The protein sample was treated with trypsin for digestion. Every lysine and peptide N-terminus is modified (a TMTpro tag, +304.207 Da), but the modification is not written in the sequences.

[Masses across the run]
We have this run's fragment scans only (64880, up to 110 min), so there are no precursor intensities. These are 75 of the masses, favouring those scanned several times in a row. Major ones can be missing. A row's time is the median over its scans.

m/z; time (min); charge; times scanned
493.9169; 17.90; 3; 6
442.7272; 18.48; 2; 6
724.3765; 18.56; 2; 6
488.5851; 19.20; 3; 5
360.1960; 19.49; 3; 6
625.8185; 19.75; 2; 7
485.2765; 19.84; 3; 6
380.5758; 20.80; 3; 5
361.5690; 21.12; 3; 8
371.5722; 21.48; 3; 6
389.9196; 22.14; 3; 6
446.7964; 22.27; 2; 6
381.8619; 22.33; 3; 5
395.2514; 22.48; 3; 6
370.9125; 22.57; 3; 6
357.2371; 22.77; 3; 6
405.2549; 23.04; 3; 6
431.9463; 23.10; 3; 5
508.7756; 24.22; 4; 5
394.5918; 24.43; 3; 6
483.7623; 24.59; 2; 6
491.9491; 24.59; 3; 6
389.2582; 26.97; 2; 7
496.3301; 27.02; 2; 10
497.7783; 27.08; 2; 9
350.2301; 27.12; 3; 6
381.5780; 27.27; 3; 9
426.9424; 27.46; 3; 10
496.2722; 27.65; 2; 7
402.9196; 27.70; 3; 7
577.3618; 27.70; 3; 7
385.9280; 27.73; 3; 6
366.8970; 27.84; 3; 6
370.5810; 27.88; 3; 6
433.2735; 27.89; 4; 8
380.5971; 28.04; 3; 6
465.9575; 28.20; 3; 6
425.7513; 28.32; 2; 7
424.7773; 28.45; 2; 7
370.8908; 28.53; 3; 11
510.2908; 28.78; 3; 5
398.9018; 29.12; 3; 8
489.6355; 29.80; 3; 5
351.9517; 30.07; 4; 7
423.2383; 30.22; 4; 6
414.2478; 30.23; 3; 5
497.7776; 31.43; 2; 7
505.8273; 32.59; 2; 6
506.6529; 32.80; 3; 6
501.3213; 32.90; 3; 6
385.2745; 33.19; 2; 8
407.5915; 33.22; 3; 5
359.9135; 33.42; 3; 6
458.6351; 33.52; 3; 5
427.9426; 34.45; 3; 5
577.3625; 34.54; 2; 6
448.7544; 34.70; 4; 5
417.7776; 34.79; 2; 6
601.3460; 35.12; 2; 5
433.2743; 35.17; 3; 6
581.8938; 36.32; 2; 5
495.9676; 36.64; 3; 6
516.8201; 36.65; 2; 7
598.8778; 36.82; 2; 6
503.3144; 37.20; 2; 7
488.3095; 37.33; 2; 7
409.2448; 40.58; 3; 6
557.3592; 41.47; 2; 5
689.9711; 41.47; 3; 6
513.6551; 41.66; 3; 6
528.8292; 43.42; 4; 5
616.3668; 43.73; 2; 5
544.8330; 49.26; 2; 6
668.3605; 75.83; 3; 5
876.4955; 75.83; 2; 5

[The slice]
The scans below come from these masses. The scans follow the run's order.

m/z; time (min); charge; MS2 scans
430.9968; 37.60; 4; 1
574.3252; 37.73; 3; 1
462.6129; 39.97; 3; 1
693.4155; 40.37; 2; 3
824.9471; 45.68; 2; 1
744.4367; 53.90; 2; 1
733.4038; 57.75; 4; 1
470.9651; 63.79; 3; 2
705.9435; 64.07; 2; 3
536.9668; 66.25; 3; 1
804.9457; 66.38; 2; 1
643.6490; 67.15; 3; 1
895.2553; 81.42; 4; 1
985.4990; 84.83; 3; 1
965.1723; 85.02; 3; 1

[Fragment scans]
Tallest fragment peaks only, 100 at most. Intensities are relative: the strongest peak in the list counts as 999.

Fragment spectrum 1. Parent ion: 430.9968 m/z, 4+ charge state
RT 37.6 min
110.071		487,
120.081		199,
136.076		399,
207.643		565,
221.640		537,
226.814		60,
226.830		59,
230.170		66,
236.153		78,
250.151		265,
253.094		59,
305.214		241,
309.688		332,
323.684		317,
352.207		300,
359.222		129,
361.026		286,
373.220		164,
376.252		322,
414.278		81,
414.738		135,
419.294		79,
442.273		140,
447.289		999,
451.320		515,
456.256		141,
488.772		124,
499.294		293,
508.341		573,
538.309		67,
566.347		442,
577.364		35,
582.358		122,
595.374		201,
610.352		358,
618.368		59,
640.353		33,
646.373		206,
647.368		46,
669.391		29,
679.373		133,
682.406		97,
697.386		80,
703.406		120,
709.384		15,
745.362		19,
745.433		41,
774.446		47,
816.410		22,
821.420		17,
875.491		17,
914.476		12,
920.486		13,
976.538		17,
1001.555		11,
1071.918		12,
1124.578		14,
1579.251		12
Possible identities: {"HGFVTTAHDK": 0.99}
Assigned peaks: y_1 +K = 451.320; y_2 +D = 566.347; y_3 +H = 703.406; y_3^2 = 352.207; y_4 +A = 774.446; y_5 +T = 875.491; y_6 +T = 976.538; y_6^2 = 488.772; y_7^2 +V = 538.309; y_9^2 +GF = 640.353; b_1 +H = 442.273; b_1^2 = 221.640; b_2 +G = 499.294; b_2^2 = 250.151; b_3^2 +F = 323.684; b_4 +V = 745.433; b_4^2 = 373.220; b_5-H2O^2 = 414.738; a_1 = 414.278; a_3 = 618.368; internal HD = 253.094; immonium H = 110.071; immonium F = 120.081; cleaved tag = 305.214

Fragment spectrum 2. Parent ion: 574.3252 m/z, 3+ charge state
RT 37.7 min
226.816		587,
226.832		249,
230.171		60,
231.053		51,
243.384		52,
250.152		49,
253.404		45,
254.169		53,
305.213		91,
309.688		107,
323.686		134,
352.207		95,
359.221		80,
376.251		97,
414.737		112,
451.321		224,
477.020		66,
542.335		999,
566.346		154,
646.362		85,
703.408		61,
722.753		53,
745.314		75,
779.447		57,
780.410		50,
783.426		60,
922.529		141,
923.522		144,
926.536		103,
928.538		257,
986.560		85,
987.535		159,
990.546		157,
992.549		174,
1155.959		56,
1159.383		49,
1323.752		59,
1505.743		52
Same neutral mass as scan 1, in a different charge state and at about the same time. Recurring here: scan 1's b_2^2, b_3^2, y_1, y_2, y_3 and y_3^2.
Possible identities: {"HGFVTTAHDK": 0.95}
Assigned peaks: y_1 +K = 451.321; y_2 +D = 566.346; y_3 +H = 703.408; y_3^2 = 352.207; b_2^2 +HG = 250.152; b_3 +F = 646.362; b_3^2 = 323.686; b_5-H2O^2 = 414.737; cleaved tag = 305.213

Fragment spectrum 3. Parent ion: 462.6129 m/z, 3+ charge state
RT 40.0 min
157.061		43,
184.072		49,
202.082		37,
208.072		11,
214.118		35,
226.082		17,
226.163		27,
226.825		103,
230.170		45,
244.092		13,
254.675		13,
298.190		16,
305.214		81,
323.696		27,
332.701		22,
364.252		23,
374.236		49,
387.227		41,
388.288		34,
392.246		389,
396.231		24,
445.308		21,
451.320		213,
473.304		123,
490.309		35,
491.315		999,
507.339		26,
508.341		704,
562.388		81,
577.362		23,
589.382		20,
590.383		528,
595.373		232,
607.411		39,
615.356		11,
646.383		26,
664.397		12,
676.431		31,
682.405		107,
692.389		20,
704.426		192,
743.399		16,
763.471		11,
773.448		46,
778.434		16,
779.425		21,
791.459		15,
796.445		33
Possible identities: {"SVVNSSGK": 0.99}
Assigned peaks: y_1 +K = 451.320; y_1^2 = 226.163; y_2 +G = 508.341; y_2^2 = 254.675; y_3 +S = 595.373; y_3^2 = 298.190; y_4 +S = 682.405; y_5 +N = 796.445; b_1 +S = 392.246; b_2 +V = 491.315; b_3 +V = 590.383; b_4 +N = 704.426; b_5 +S = 791.459; y_3-H2O = 577.362; y_4-H2O = 664.397; y_4-H2O^2 = 332.701; y_5-H2O = 778.434; y_5-NH3 = 779.425; b_2-H2O = 473.304; b_5-H2O = 773.448; a_1 = 364.252; a_3 = 562.388; a_4 = 676.431; internal NS-H2O = 184.072; internal NS = 202.082; internal VN = 214.118; cleaved tag = 305.214

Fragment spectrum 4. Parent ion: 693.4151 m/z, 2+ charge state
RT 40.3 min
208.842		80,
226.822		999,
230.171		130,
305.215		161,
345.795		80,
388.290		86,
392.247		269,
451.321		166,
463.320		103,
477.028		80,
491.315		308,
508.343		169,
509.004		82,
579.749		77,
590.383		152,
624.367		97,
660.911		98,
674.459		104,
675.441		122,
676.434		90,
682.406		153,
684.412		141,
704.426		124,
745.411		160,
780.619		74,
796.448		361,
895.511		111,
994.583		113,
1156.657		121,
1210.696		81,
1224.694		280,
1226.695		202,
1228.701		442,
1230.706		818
The same neutral mass as scan 3, in a different charge state and at about the same time. Shared peaks include that scan's b_1, b_2, b_3, b_4, y_1, y_2, y_4 and y_5.
Possible identities: {"SVVNSSGK": 0.99}
Assigned peaks: y_1 +K = 451.321; y_2 +G = 508.343; y_4 +SS = 682.406; y_5 +N = 796.448; y_6 +V = 895.511; y_7 +V = 994.583; b_1 +S = 392.247; b_2 +V = 491.315; b_3 +V = 590.383; b_4 +N = 704.426; a_2 = 463.320; a_4 = 676.434; prec-H2O^2 = 684.412; cleaved tag = 305.215

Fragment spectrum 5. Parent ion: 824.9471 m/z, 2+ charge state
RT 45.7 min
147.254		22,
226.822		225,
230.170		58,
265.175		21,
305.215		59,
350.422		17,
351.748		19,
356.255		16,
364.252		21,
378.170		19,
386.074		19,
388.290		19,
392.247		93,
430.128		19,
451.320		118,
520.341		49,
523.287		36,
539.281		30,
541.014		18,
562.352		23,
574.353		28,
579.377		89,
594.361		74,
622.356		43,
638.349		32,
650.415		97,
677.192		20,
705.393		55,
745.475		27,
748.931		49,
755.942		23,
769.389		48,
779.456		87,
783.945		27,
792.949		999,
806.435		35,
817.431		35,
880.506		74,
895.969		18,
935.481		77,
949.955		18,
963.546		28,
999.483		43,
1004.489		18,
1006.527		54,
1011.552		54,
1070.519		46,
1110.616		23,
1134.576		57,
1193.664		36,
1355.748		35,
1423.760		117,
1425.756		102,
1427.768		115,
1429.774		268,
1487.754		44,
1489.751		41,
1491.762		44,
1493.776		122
Possible identities: {"SM(+15.99)VMTEAQK": 0.98}
Assigned peaks: y_1 +K = 451.320; y_2 +Q = 579.377; y_3 +A = 650.415; y_4 +E = 779.456; y_5 +T = 880.506; y_6 +M = 1011.552; y_7 +V = 1110.616; b_1 +S = 392.247; b_2 +M(+15.99) = 539.281; b_3 +V = 638.349; b_4 +M = 769.389; b_6 +TE = 999.483; b_7 +A = 1070.519; y_2-NH3 = 562.352; b_3-CH4SO = 574.353; b_4-CH4SO = 705.393; b_5-CH4SO = 806.435; b_6-CH4SO = 935.481; b_8-CH4SO = 1134.576; a_1 = 364.252; prec-CH4SO^2 = 792.949; cleaved tag = 305.215

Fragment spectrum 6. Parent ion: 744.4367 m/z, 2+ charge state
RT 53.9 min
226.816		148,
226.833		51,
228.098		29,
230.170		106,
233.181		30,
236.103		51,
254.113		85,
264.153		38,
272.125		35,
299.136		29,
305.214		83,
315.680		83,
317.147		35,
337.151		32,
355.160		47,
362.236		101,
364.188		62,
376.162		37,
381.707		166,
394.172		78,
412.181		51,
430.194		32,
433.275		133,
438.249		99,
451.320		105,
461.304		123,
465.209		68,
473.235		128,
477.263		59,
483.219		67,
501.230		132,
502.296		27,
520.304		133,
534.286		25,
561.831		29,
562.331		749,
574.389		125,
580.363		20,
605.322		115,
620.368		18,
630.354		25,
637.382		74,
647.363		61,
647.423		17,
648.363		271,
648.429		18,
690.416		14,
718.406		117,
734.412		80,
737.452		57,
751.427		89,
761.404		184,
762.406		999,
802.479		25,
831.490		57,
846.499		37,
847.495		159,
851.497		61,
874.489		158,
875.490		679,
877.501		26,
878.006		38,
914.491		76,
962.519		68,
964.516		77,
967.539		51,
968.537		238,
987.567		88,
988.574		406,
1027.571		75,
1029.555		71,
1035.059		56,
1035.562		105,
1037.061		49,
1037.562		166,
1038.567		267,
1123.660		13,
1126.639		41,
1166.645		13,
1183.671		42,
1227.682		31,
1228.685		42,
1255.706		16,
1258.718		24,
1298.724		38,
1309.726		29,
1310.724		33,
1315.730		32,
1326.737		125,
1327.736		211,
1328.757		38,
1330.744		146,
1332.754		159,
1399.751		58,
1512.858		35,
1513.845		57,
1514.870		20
Possible identities: {"GVLYNGEK": 0.90}
Assigned peaks: y_1 +K = 451.320; y_2 +E = 580.363; y_3 +G = 637.382; y_4 +N = 751.427; y_5 +Y = 914.491; y_6 +L = 1027.571; y_7 +V = 1126.639; b_1 +G = 362.236; b_2 +V = 461.304; b_3 +L = 574.389; b_4 +Y = 737.452; b_5 +N = 851.497; b_7 +GE = 1037.562; cleaved tag = 305.214
Apparently also in the isolation window: GDGAILTATQNGYGKR (3+, m/z 744.08): b_2 = 477.263; b_3 = 534.286; b_4 = 605.322; b_5 = 718.406; b_6 = 831.490; y_8 = 1227.682

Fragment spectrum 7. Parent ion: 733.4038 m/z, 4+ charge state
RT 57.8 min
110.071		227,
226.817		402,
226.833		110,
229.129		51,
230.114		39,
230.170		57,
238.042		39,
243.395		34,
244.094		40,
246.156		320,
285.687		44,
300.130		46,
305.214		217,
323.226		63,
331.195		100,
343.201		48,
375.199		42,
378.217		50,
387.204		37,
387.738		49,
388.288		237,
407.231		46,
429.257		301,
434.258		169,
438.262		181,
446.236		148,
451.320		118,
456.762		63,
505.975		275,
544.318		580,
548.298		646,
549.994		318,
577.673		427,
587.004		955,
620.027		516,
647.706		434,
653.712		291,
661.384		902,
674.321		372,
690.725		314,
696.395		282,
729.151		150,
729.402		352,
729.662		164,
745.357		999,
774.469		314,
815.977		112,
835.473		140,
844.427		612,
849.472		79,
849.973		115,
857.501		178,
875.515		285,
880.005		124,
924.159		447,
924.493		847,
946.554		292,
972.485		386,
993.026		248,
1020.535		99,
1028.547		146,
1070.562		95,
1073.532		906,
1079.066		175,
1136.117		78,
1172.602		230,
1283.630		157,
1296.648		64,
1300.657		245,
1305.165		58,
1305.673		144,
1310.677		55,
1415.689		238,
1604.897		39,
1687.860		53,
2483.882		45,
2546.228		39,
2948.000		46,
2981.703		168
Possible identities: {"ENLLTAHKDQVTQVANNAEAR": 0.99}
Assigned peaks: y_2 +AR = 246.156; y_3 +E = 375.199; y_4 +A = 446.236; y_6 +NN = 674.321; y_7 +A = 745.357; y_8 +V = 844.427; y_9 +Q = 972.485; y_10 +T = 1073.532; y_11 +V = 1172.602; y_12 +Q = 1300.657; y_13 +D = 1415.689; y_14^2 +K = 924.493; y_15^2 +H = 993.026; y_16^2 +A = 1028.547; y_17^2 +T = 1079.066; b_1 +E = 434.258; b_2 +N = 548.298; b_3 +L = 661.384; b_4 +L = 774.469; b_5 +T = 875.515; b_6 +A = 946.554; b_8^3 +HK = 505.975; b_9^2 +D = 815.977; b_9^3 = 544.318; b_10^2 +Q = 880.005; b_10^3 = 587.004; b_11^3 +V = 620.027; b_12^3 +T = 653.712; b_13^3 +Q = 696.395; y_2-NH3 = 229.129; y_12-NH3 = 1283.630; y_17-NH3^2 = 1070.562; b_5-H2O = 857.501; prec-NH3^4 = 729.151; internal TQ = 230.114; internal DQ = 244.094; internal ANN = 300.130; immonium H = 110.071; cleaved tag = 305.214; prec-NH3^4 isotope = 729.402

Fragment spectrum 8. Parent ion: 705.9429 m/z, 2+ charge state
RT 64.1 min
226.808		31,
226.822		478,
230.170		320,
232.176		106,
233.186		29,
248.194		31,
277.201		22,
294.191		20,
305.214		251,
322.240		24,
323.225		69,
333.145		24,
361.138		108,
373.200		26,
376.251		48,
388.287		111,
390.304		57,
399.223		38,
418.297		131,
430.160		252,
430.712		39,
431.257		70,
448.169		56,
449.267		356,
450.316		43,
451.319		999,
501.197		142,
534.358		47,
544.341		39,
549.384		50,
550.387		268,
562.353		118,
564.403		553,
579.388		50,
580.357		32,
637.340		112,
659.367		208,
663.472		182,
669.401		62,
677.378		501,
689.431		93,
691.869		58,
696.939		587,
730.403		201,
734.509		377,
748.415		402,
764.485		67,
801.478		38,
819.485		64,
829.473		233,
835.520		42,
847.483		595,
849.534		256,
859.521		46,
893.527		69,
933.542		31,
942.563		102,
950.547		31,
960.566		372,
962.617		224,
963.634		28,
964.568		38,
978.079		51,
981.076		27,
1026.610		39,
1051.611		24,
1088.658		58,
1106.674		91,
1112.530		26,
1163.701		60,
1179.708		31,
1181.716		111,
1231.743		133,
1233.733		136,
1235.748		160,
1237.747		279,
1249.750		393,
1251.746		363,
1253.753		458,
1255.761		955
Possible identities: {"GTVDAVLK": 0.70}
Assigned peaks: y_1 +K = 451.319; y_2 +L = 564.403; y_3 +V = 663.472; y_4 +A = 734.509; y_5 +D = 849.534; b_3 +GTV = 562.353; b_4 +D = 677.378; b_5 +A = 748.415; b_6 +V = 847.483; b_7 +L = 960.566; b_3-H2O = 544.341; b_4-H2O = 659.367; b_5-H2O = 730.403; b_6-H2O = 829.473; b_7-H2O = 942.563; a_3 = 534.358; a_6 = 819.485; prec-H2O^2 = 696.939; internal DAVL = 399.223; cleaved tag = 305.214

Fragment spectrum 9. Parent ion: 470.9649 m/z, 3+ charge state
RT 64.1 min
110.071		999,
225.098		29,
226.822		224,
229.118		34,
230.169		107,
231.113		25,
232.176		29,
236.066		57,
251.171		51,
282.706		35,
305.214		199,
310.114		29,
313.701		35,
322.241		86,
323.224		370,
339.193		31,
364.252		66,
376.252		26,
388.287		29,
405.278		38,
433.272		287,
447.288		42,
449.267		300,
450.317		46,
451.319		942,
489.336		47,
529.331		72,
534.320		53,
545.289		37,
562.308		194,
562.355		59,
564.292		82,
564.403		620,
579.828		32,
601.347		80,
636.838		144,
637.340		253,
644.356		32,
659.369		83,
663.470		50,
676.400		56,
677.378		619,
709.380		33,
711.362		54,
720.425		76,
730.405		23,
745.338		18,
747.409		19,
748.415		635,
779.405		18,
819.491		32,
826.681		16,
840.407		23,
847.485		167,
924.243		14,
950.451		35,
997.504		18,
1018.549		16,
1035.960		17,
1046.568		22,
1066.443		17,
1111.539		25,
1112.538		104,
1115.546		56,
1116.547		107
Possible identities: {"GTVDAVLK": 0.75}
Assigned peaks: y_1 +K = 451.319; y_2 +L = 564.403; y_2^2 = 282.706; y_3 +V = 663.470; b_3 +GTV = 562.355; b_4 +D = 677.378; b_5 +A = 748.415; b_6 +V = 847.485; b_4-H2O = 659.369; b_5-H2O = 730.405; a_5 = 720.425; a_6 = 819.491; cleaved tag = 305.214

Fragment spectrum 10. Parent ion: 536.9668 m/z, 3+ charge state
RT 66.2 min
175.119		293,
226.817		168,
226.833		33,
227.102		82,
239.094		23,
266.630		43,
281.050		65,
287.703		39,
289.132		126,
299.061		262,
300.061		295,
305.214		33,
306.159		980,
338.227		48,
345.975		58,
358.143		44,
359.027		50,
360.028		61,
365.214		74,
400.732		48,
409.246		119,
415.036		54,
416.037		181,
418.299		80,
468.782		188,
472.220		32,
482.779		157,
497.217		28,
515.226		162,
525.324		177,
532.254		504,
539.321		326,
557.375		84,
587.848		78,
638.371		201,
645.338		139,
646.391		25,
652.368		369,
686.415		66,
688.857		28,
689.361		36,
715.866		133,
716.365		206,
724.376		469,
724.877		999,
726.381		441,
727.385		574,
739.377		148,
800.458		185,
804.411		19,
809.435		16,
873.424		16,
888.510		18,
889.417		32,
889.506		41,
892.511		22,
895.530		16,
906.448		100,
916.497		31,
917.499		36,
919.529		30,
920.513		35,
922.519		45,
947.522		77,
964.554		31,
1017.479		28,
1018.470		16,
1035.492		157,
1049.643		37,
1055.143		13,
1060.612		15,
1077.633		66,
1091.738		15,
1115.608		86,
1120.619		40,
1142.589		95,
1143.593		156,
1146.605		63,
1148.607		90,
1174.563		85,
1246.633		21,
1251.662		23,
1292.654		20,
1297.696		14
Possible identities: {"LRENFLPEMR": 0.99}
Assigned peaks: y_1 +R = 175.119; y_2 +M = 306.159; y_4 +PE = 532.254; y_4^2 = 266.630; y_5 +L = 645.338; y_7 +NF = 906.448; y_8 +E = 1035.492; b_1 +L = 418.299; b_2^2 +R = 287.703; b_4^2 +EN = 409.246; b_5 +F = 964.554; b_5^2 = 482.779; b_6 +L = 1077.633; b_6^2 = 539.321; b_7^2 +P = 587.848; b_8^2 +E = 652.368; y_2-NH3 = 289.132; y_4-NH3 = 515.226; y_7-NH3 = 889.417; y_8-H2O = 1017.479; y_8-NH3 = 1018.470; y_9-NH3 = 1174.563; b_2-NH3 = 557.375; b_3-NH3 = 686.415; b_4-NH3 = 800.458; b_4-NH3^2 = 400.732; b_5-NH3 = 947.522; b_6-NH3 = 1060.612; a_6 = 1049.643; internal PE = 227.102; internal PEM = 358.143; cleaved tag = 305.214

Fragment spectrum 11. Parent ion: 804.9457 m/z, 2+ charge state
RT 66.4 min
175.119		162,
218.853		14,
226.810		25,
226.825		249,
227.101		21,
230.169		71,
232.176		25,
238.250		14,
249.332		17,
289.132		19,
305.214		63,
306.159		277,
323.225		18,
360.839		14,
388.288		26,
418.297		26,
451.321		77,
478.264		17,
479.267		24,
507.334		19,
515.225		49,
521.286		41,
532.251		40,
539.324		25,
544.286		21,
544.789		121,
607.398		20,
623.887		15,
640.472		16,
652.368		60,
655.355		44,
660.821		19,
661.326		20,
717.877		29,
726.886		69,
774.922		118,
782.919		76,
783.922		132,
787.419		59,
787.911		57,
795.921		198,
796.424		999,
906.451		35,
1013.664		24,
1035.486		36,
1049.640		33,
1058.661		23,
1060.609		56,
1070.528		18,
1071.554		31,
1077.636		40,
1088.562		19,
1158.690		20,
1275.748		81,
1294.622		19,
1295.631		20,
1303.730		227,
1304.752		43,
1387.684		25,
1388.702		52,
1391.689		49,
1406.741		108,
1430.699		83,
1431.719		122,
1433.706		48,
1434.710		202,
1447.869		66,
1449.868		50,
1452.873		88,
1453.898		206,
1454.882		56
Same neutral mass as scan 10, in a different charge state and at about the same time. Shared peaks include scan 10's b_6, b_6^2, b_8^2, y_1, y_2, y_4, y_7 and y_8.
Possible identities: {"LRENFLPEMR": 0.99}
Assigned peaks: y_1 +R = 175.119; y_2 +M = 306.159; y_4 +PE = 532.251; y_7 +NFL = 906.451; y_8 +E = 1035.486; b_1 +L = 418.297; b_6 = 1077.636; b_6^2 = 539.324; b_8 +PE = 1303.730; b_8^2 = 652.368; y_2-NH3 = 289.132; y_4-NH3 = 515.225; b_6-NH3 = 1060.609; a_6 = 1049.640; prec-NH3^2 = 796.424; cleaved tag = 305.214

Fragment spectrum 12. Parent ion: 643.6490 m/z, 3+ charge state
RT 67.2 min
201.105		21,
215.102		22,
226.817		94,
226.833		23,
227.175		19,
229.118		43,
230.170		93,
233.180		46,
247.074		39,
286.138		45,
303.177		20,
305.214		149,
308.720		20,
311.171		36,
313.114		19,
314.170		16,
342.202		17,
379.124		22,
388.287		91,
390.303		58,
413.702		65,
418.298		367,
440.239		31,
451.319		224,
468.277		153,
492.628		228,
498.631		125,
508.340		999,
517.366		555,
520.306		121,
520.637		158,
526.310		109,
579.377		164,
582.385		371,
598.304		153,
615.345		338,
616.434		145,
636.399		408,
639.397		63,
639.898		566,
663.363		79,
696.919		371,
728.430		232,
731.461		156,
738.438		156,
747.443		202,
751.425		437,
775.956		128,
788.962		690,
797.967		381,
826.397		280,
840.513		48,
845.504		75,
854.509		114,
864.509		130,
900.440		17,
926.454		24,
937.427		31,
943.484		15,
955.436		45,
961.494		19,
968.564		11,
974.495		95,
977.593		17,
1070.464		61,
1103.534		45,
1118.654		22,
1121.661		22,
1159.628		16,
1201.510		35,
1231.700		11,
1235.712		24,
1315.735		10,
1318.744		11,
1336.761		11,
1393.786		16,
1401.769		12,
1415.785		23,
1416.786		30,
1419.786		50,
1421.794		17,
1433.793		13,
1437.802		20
Possible identities: {"YFIMDEPMGTHQR": 0.99}
Assigned peaks: y_2 +QR = 303.177; y_3 +H = 440.239; y_5 +GT = 598.304; y_7 +PM = 826.397; y_7^2 = 413.702; y_8 +E = 955.436; y_9 +D = 1070.464; y_10 +M = 1201.510; b_1 +Y = 468.277; b_2 +F = 615.345; b_3 +I = 728.430; b_5 +MD = 974.495; b_6 +E = 1103.534; y_8-H2O = 937.427; cleaved tag = 305.214
Apparently also in the isolation window: IVVDKDNTTIIDGAGK (4+, m/z 643.63): y_1 = 451.319; y_2 = 508.340; b_2 = 517.366; y_3 = 579.377; b_3 = 616.434; y_4 = 636.399; b_4 = 731.461; y_5 = 751.425; y_6 = 864.509; y_7 = 977.593

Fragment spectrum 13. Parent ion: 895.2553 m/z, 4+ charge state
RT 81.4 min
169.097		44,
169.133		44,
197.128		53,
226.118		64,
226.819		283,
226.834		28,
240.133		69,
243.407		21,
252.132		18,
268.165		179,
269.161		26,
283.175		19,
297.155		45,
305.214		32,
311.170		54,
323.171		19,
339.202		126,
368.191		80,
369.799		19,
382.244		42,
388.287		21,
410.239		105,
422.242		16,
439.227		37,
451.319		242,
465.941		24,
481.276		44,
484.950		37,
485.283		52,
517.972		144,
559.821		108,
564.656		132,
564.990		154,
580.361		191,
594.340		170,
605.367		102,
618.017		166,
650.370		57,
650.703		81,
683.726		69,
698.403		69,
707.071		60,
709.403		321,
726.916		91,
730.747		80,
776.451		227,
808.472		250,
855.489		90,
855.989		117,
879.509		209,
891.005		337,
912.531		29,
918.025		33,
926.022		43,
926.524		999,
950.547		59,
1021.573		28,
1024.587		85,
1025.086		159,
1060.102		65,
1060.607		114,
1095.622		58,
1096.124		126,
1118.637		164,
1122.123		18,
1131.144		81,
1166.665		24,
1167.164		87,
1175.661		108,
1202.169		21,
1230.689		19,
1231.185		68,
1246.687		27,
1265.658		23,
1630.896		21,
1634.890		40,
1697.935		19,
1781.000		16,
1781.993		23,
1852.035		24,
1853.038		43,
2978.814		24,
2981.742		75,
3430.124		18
Possible identities: {"TLEEKWGVSAAAPVAAAAAGPAAAVEEK": 0.99}
Assigned peaks: y_1 +K = 451.319; y_2 +E = 580.361; y_3 +E = 709.403; y_4 +V = 808.472; y_5 +A = 879.509; y_6 +A = 950.547; y_7 +A = 1021.573; y_8 +P = 1118.637; y_8^2 = 559.821; y_9 +G = 1175.661; y_10 +A = 1246.687; b_5^2 = 605.367; b_6^2 +W = 698.403; b_7^2 +G = 726.916; b_8^2 +V = 776.451; b_10^2 +SA = 855.489; b_11 +A = 1781.000; b_11^2 = 891.005; b_12 +A = 1852.035; b_12^2 = 926.524; b_14^2 +PV = 1024.587; b_15^2 +A = 1060.102; b_16^2 +A = 1095.622; b_17^2 +A = 1131.144; b_18^2 +A = 1166.665; b_19^2 +A = 1202.169; b_20^2 +G = 1230.689; y_11-H2O^2 = 650.370; y_18-H2O^2 = 926.022; b_17-H2O^2 = 1122.123; internal AP = 169.097; internal PV-CO = 169.133; internal PV = 197.128; internal AGP = 226.118; internal AAP = 240.133; internal APV = 268.165; internal AAGP = 297.155; internal AAAP = 311.170; internal AAPV = 339.202; internal PVAAA = 410.239; internal PVAAAA = 481.276; cleaved tag = 305.214; b_10^2 isotope = 855.989; b_14^2 isotope = 1025.086; b_15^2 isotope = 1060.607; b_16^2 isotope = 1096.124; b_11 isotope = 1781.993; b_12 isotope = 1853.038

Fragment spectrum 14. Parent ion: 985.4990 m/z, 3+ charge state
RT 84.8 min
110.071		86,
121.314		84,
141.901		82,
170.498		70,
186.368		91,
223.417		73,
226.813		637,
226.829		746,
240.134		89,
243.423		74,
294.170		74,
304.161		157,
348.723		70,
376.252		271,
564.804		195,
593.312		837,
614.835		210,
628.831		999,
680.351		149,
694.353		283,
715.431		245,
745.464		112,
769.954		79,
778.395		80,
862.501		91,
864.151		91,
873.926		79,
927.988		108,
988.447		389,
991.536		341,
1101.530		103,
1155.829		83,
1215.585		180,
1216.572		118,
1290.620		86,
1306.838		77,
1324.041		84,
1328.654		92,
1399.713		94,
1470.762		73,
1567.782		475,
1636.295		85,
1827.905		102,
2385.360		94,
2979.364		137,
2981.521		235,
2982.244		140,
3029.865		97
Possible identities: {"APIEFEHGAMPAAINLPLMNNDER": 0.99}
Assigned peaks: y_2 +ER = 304.161; y_8 = 988.447; y_9 +L = 1101.530; y_10 +N = 1215.585; y_11 +I = 1328.654; y_12 +A = 1399.713; y_13 +A = 1470.762; y_14 +P = 1567.782; b_1 +A = 376.252; b_4 +PIE = 715.431; b_5 +F = 862.501; b_6 +E = 991.536; b_7^2 +H = 564.804; b_8^2 +G = 593.312; b_9^2 +A = 628.831; b_10^2 +M = 694.353; b_12^2 +PA = 778.395; internal PAA = 240.134; immonium H = 110.071

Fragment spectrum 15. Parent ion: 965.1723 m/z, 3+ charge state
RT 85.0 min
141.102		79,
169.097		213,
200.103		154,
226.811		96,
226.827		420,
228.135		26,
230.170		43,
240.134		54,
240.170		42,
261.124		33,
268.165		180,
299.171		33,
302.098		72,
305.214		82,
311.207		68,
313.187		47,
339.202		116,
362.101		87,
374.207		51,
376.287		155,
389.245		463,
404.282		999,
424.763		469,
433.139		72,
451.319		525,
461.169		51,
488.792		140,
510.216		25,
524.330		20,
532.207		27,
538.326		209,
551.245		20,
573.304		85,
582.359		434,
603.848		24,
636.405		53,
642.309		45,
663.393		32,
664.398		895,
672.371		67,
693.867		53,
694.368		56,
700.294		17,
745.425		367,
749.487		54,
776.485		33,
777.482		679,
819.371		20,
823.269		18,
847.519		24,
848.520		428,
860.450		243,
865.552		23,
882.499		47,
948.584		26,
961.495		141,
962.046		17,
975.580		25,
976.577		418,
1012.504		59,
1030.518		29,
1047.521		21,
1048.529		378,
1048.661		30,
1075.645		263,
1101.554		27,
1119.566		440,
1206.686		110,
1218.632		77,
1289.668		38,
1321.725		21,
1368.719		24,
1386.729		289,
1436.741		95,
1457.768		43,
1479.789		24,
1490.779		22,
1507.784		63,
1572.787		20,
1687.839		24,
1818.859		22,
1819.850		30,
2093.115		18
Possible identities: {"VPYIAQVMN(+0.98)DAPAVASTDYMK": 0.99}
Assigned peaks: y_1 +K = 451.319; y_2 +M = 582.359; y_3 +Y = 745.425; y_4 +D = 860.450; y_5 +T = 961.495; y_6 +S = 1048.529; y_7 +A = 1119.566; y_8 +V = 1218.632; y_9 +A = 1289.668; y_10 +P = 1386.729; y_10^2 = 693.867; y_11 +A = 1457.768; y_12 +D = 1572.787; y_14 +MN(+0.98) = 1818.859; b_1 +V = 404.282; b_3 +PY = 664.398; b_4 +I = 777.482; b_5 +A = 848.520; b_6 +Q = 976.577; b_7 +V = 1075.645; b_8 +M = 1206.686; b_10 +N(+0.98)D = 1436.741; b_11 +A = 1507.784; y_6-H2O = 1030.518; y_7-H2O = 1101.554; y_10-H2O = 1368.719; a_1 = 376.287; a_3 = 636.405; a_4 = 749.487; a_6 = 948.584; a_11 = 1479.789; internal AP-CO = 141.102; internal AP = 169.097; internal AQ = 200.103; internal QV = 228.135; internal APA = 240.134; internal PY = 261.124; internal PAV = 268.165; internal AQV = 299.171; internal N(+0.98)DA = 302.098; internal IAQ = 313.187; internal APAV = 339.202; internal MN(+0.98)D = 362.101; internal PYI = 374.207; internal MN(+0.98)DA = 433.139; internal VMN(+0.98)D = 461.169; internal PYIAQ = 573.304; internal PYIAQV = 672.371; cleaved tag = 305.214; y_10^2 isotope = 694.368; y_14 isotope = 1819.850

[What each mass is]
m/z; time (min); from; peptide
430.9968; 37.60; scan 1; HGFVTTAHDK
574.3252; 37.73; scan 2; HGFVTTAHDK
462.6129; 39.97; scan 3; SVVNSSGK
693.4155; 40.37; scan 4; SVVNSSGK
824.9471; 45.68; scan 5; SM(+15.99)VMTEAQK
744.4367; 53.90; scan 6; GVLYNGEK
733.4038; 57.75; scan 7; ENLLTAHKDQVTQVANNAEAR
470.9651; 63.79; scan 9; GTVDAVLK (uncertain)
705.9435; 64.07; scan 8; GTVDAVLK (uncertain)
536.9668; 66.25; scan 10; LRENFLPEMR
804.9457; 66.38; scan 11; LRENFLPEMR
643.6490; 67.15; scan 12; YFIMDEPMGTHQR
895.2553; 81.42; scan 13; TLEEKWGVSAAAPVAAAAAGPAAAVEEK
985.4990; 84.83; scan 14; APIEFEHGAMPAAINLPLMNNDER
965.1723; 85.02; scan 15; VPYIAQVMN(+0.98)DAPAVASTDYMK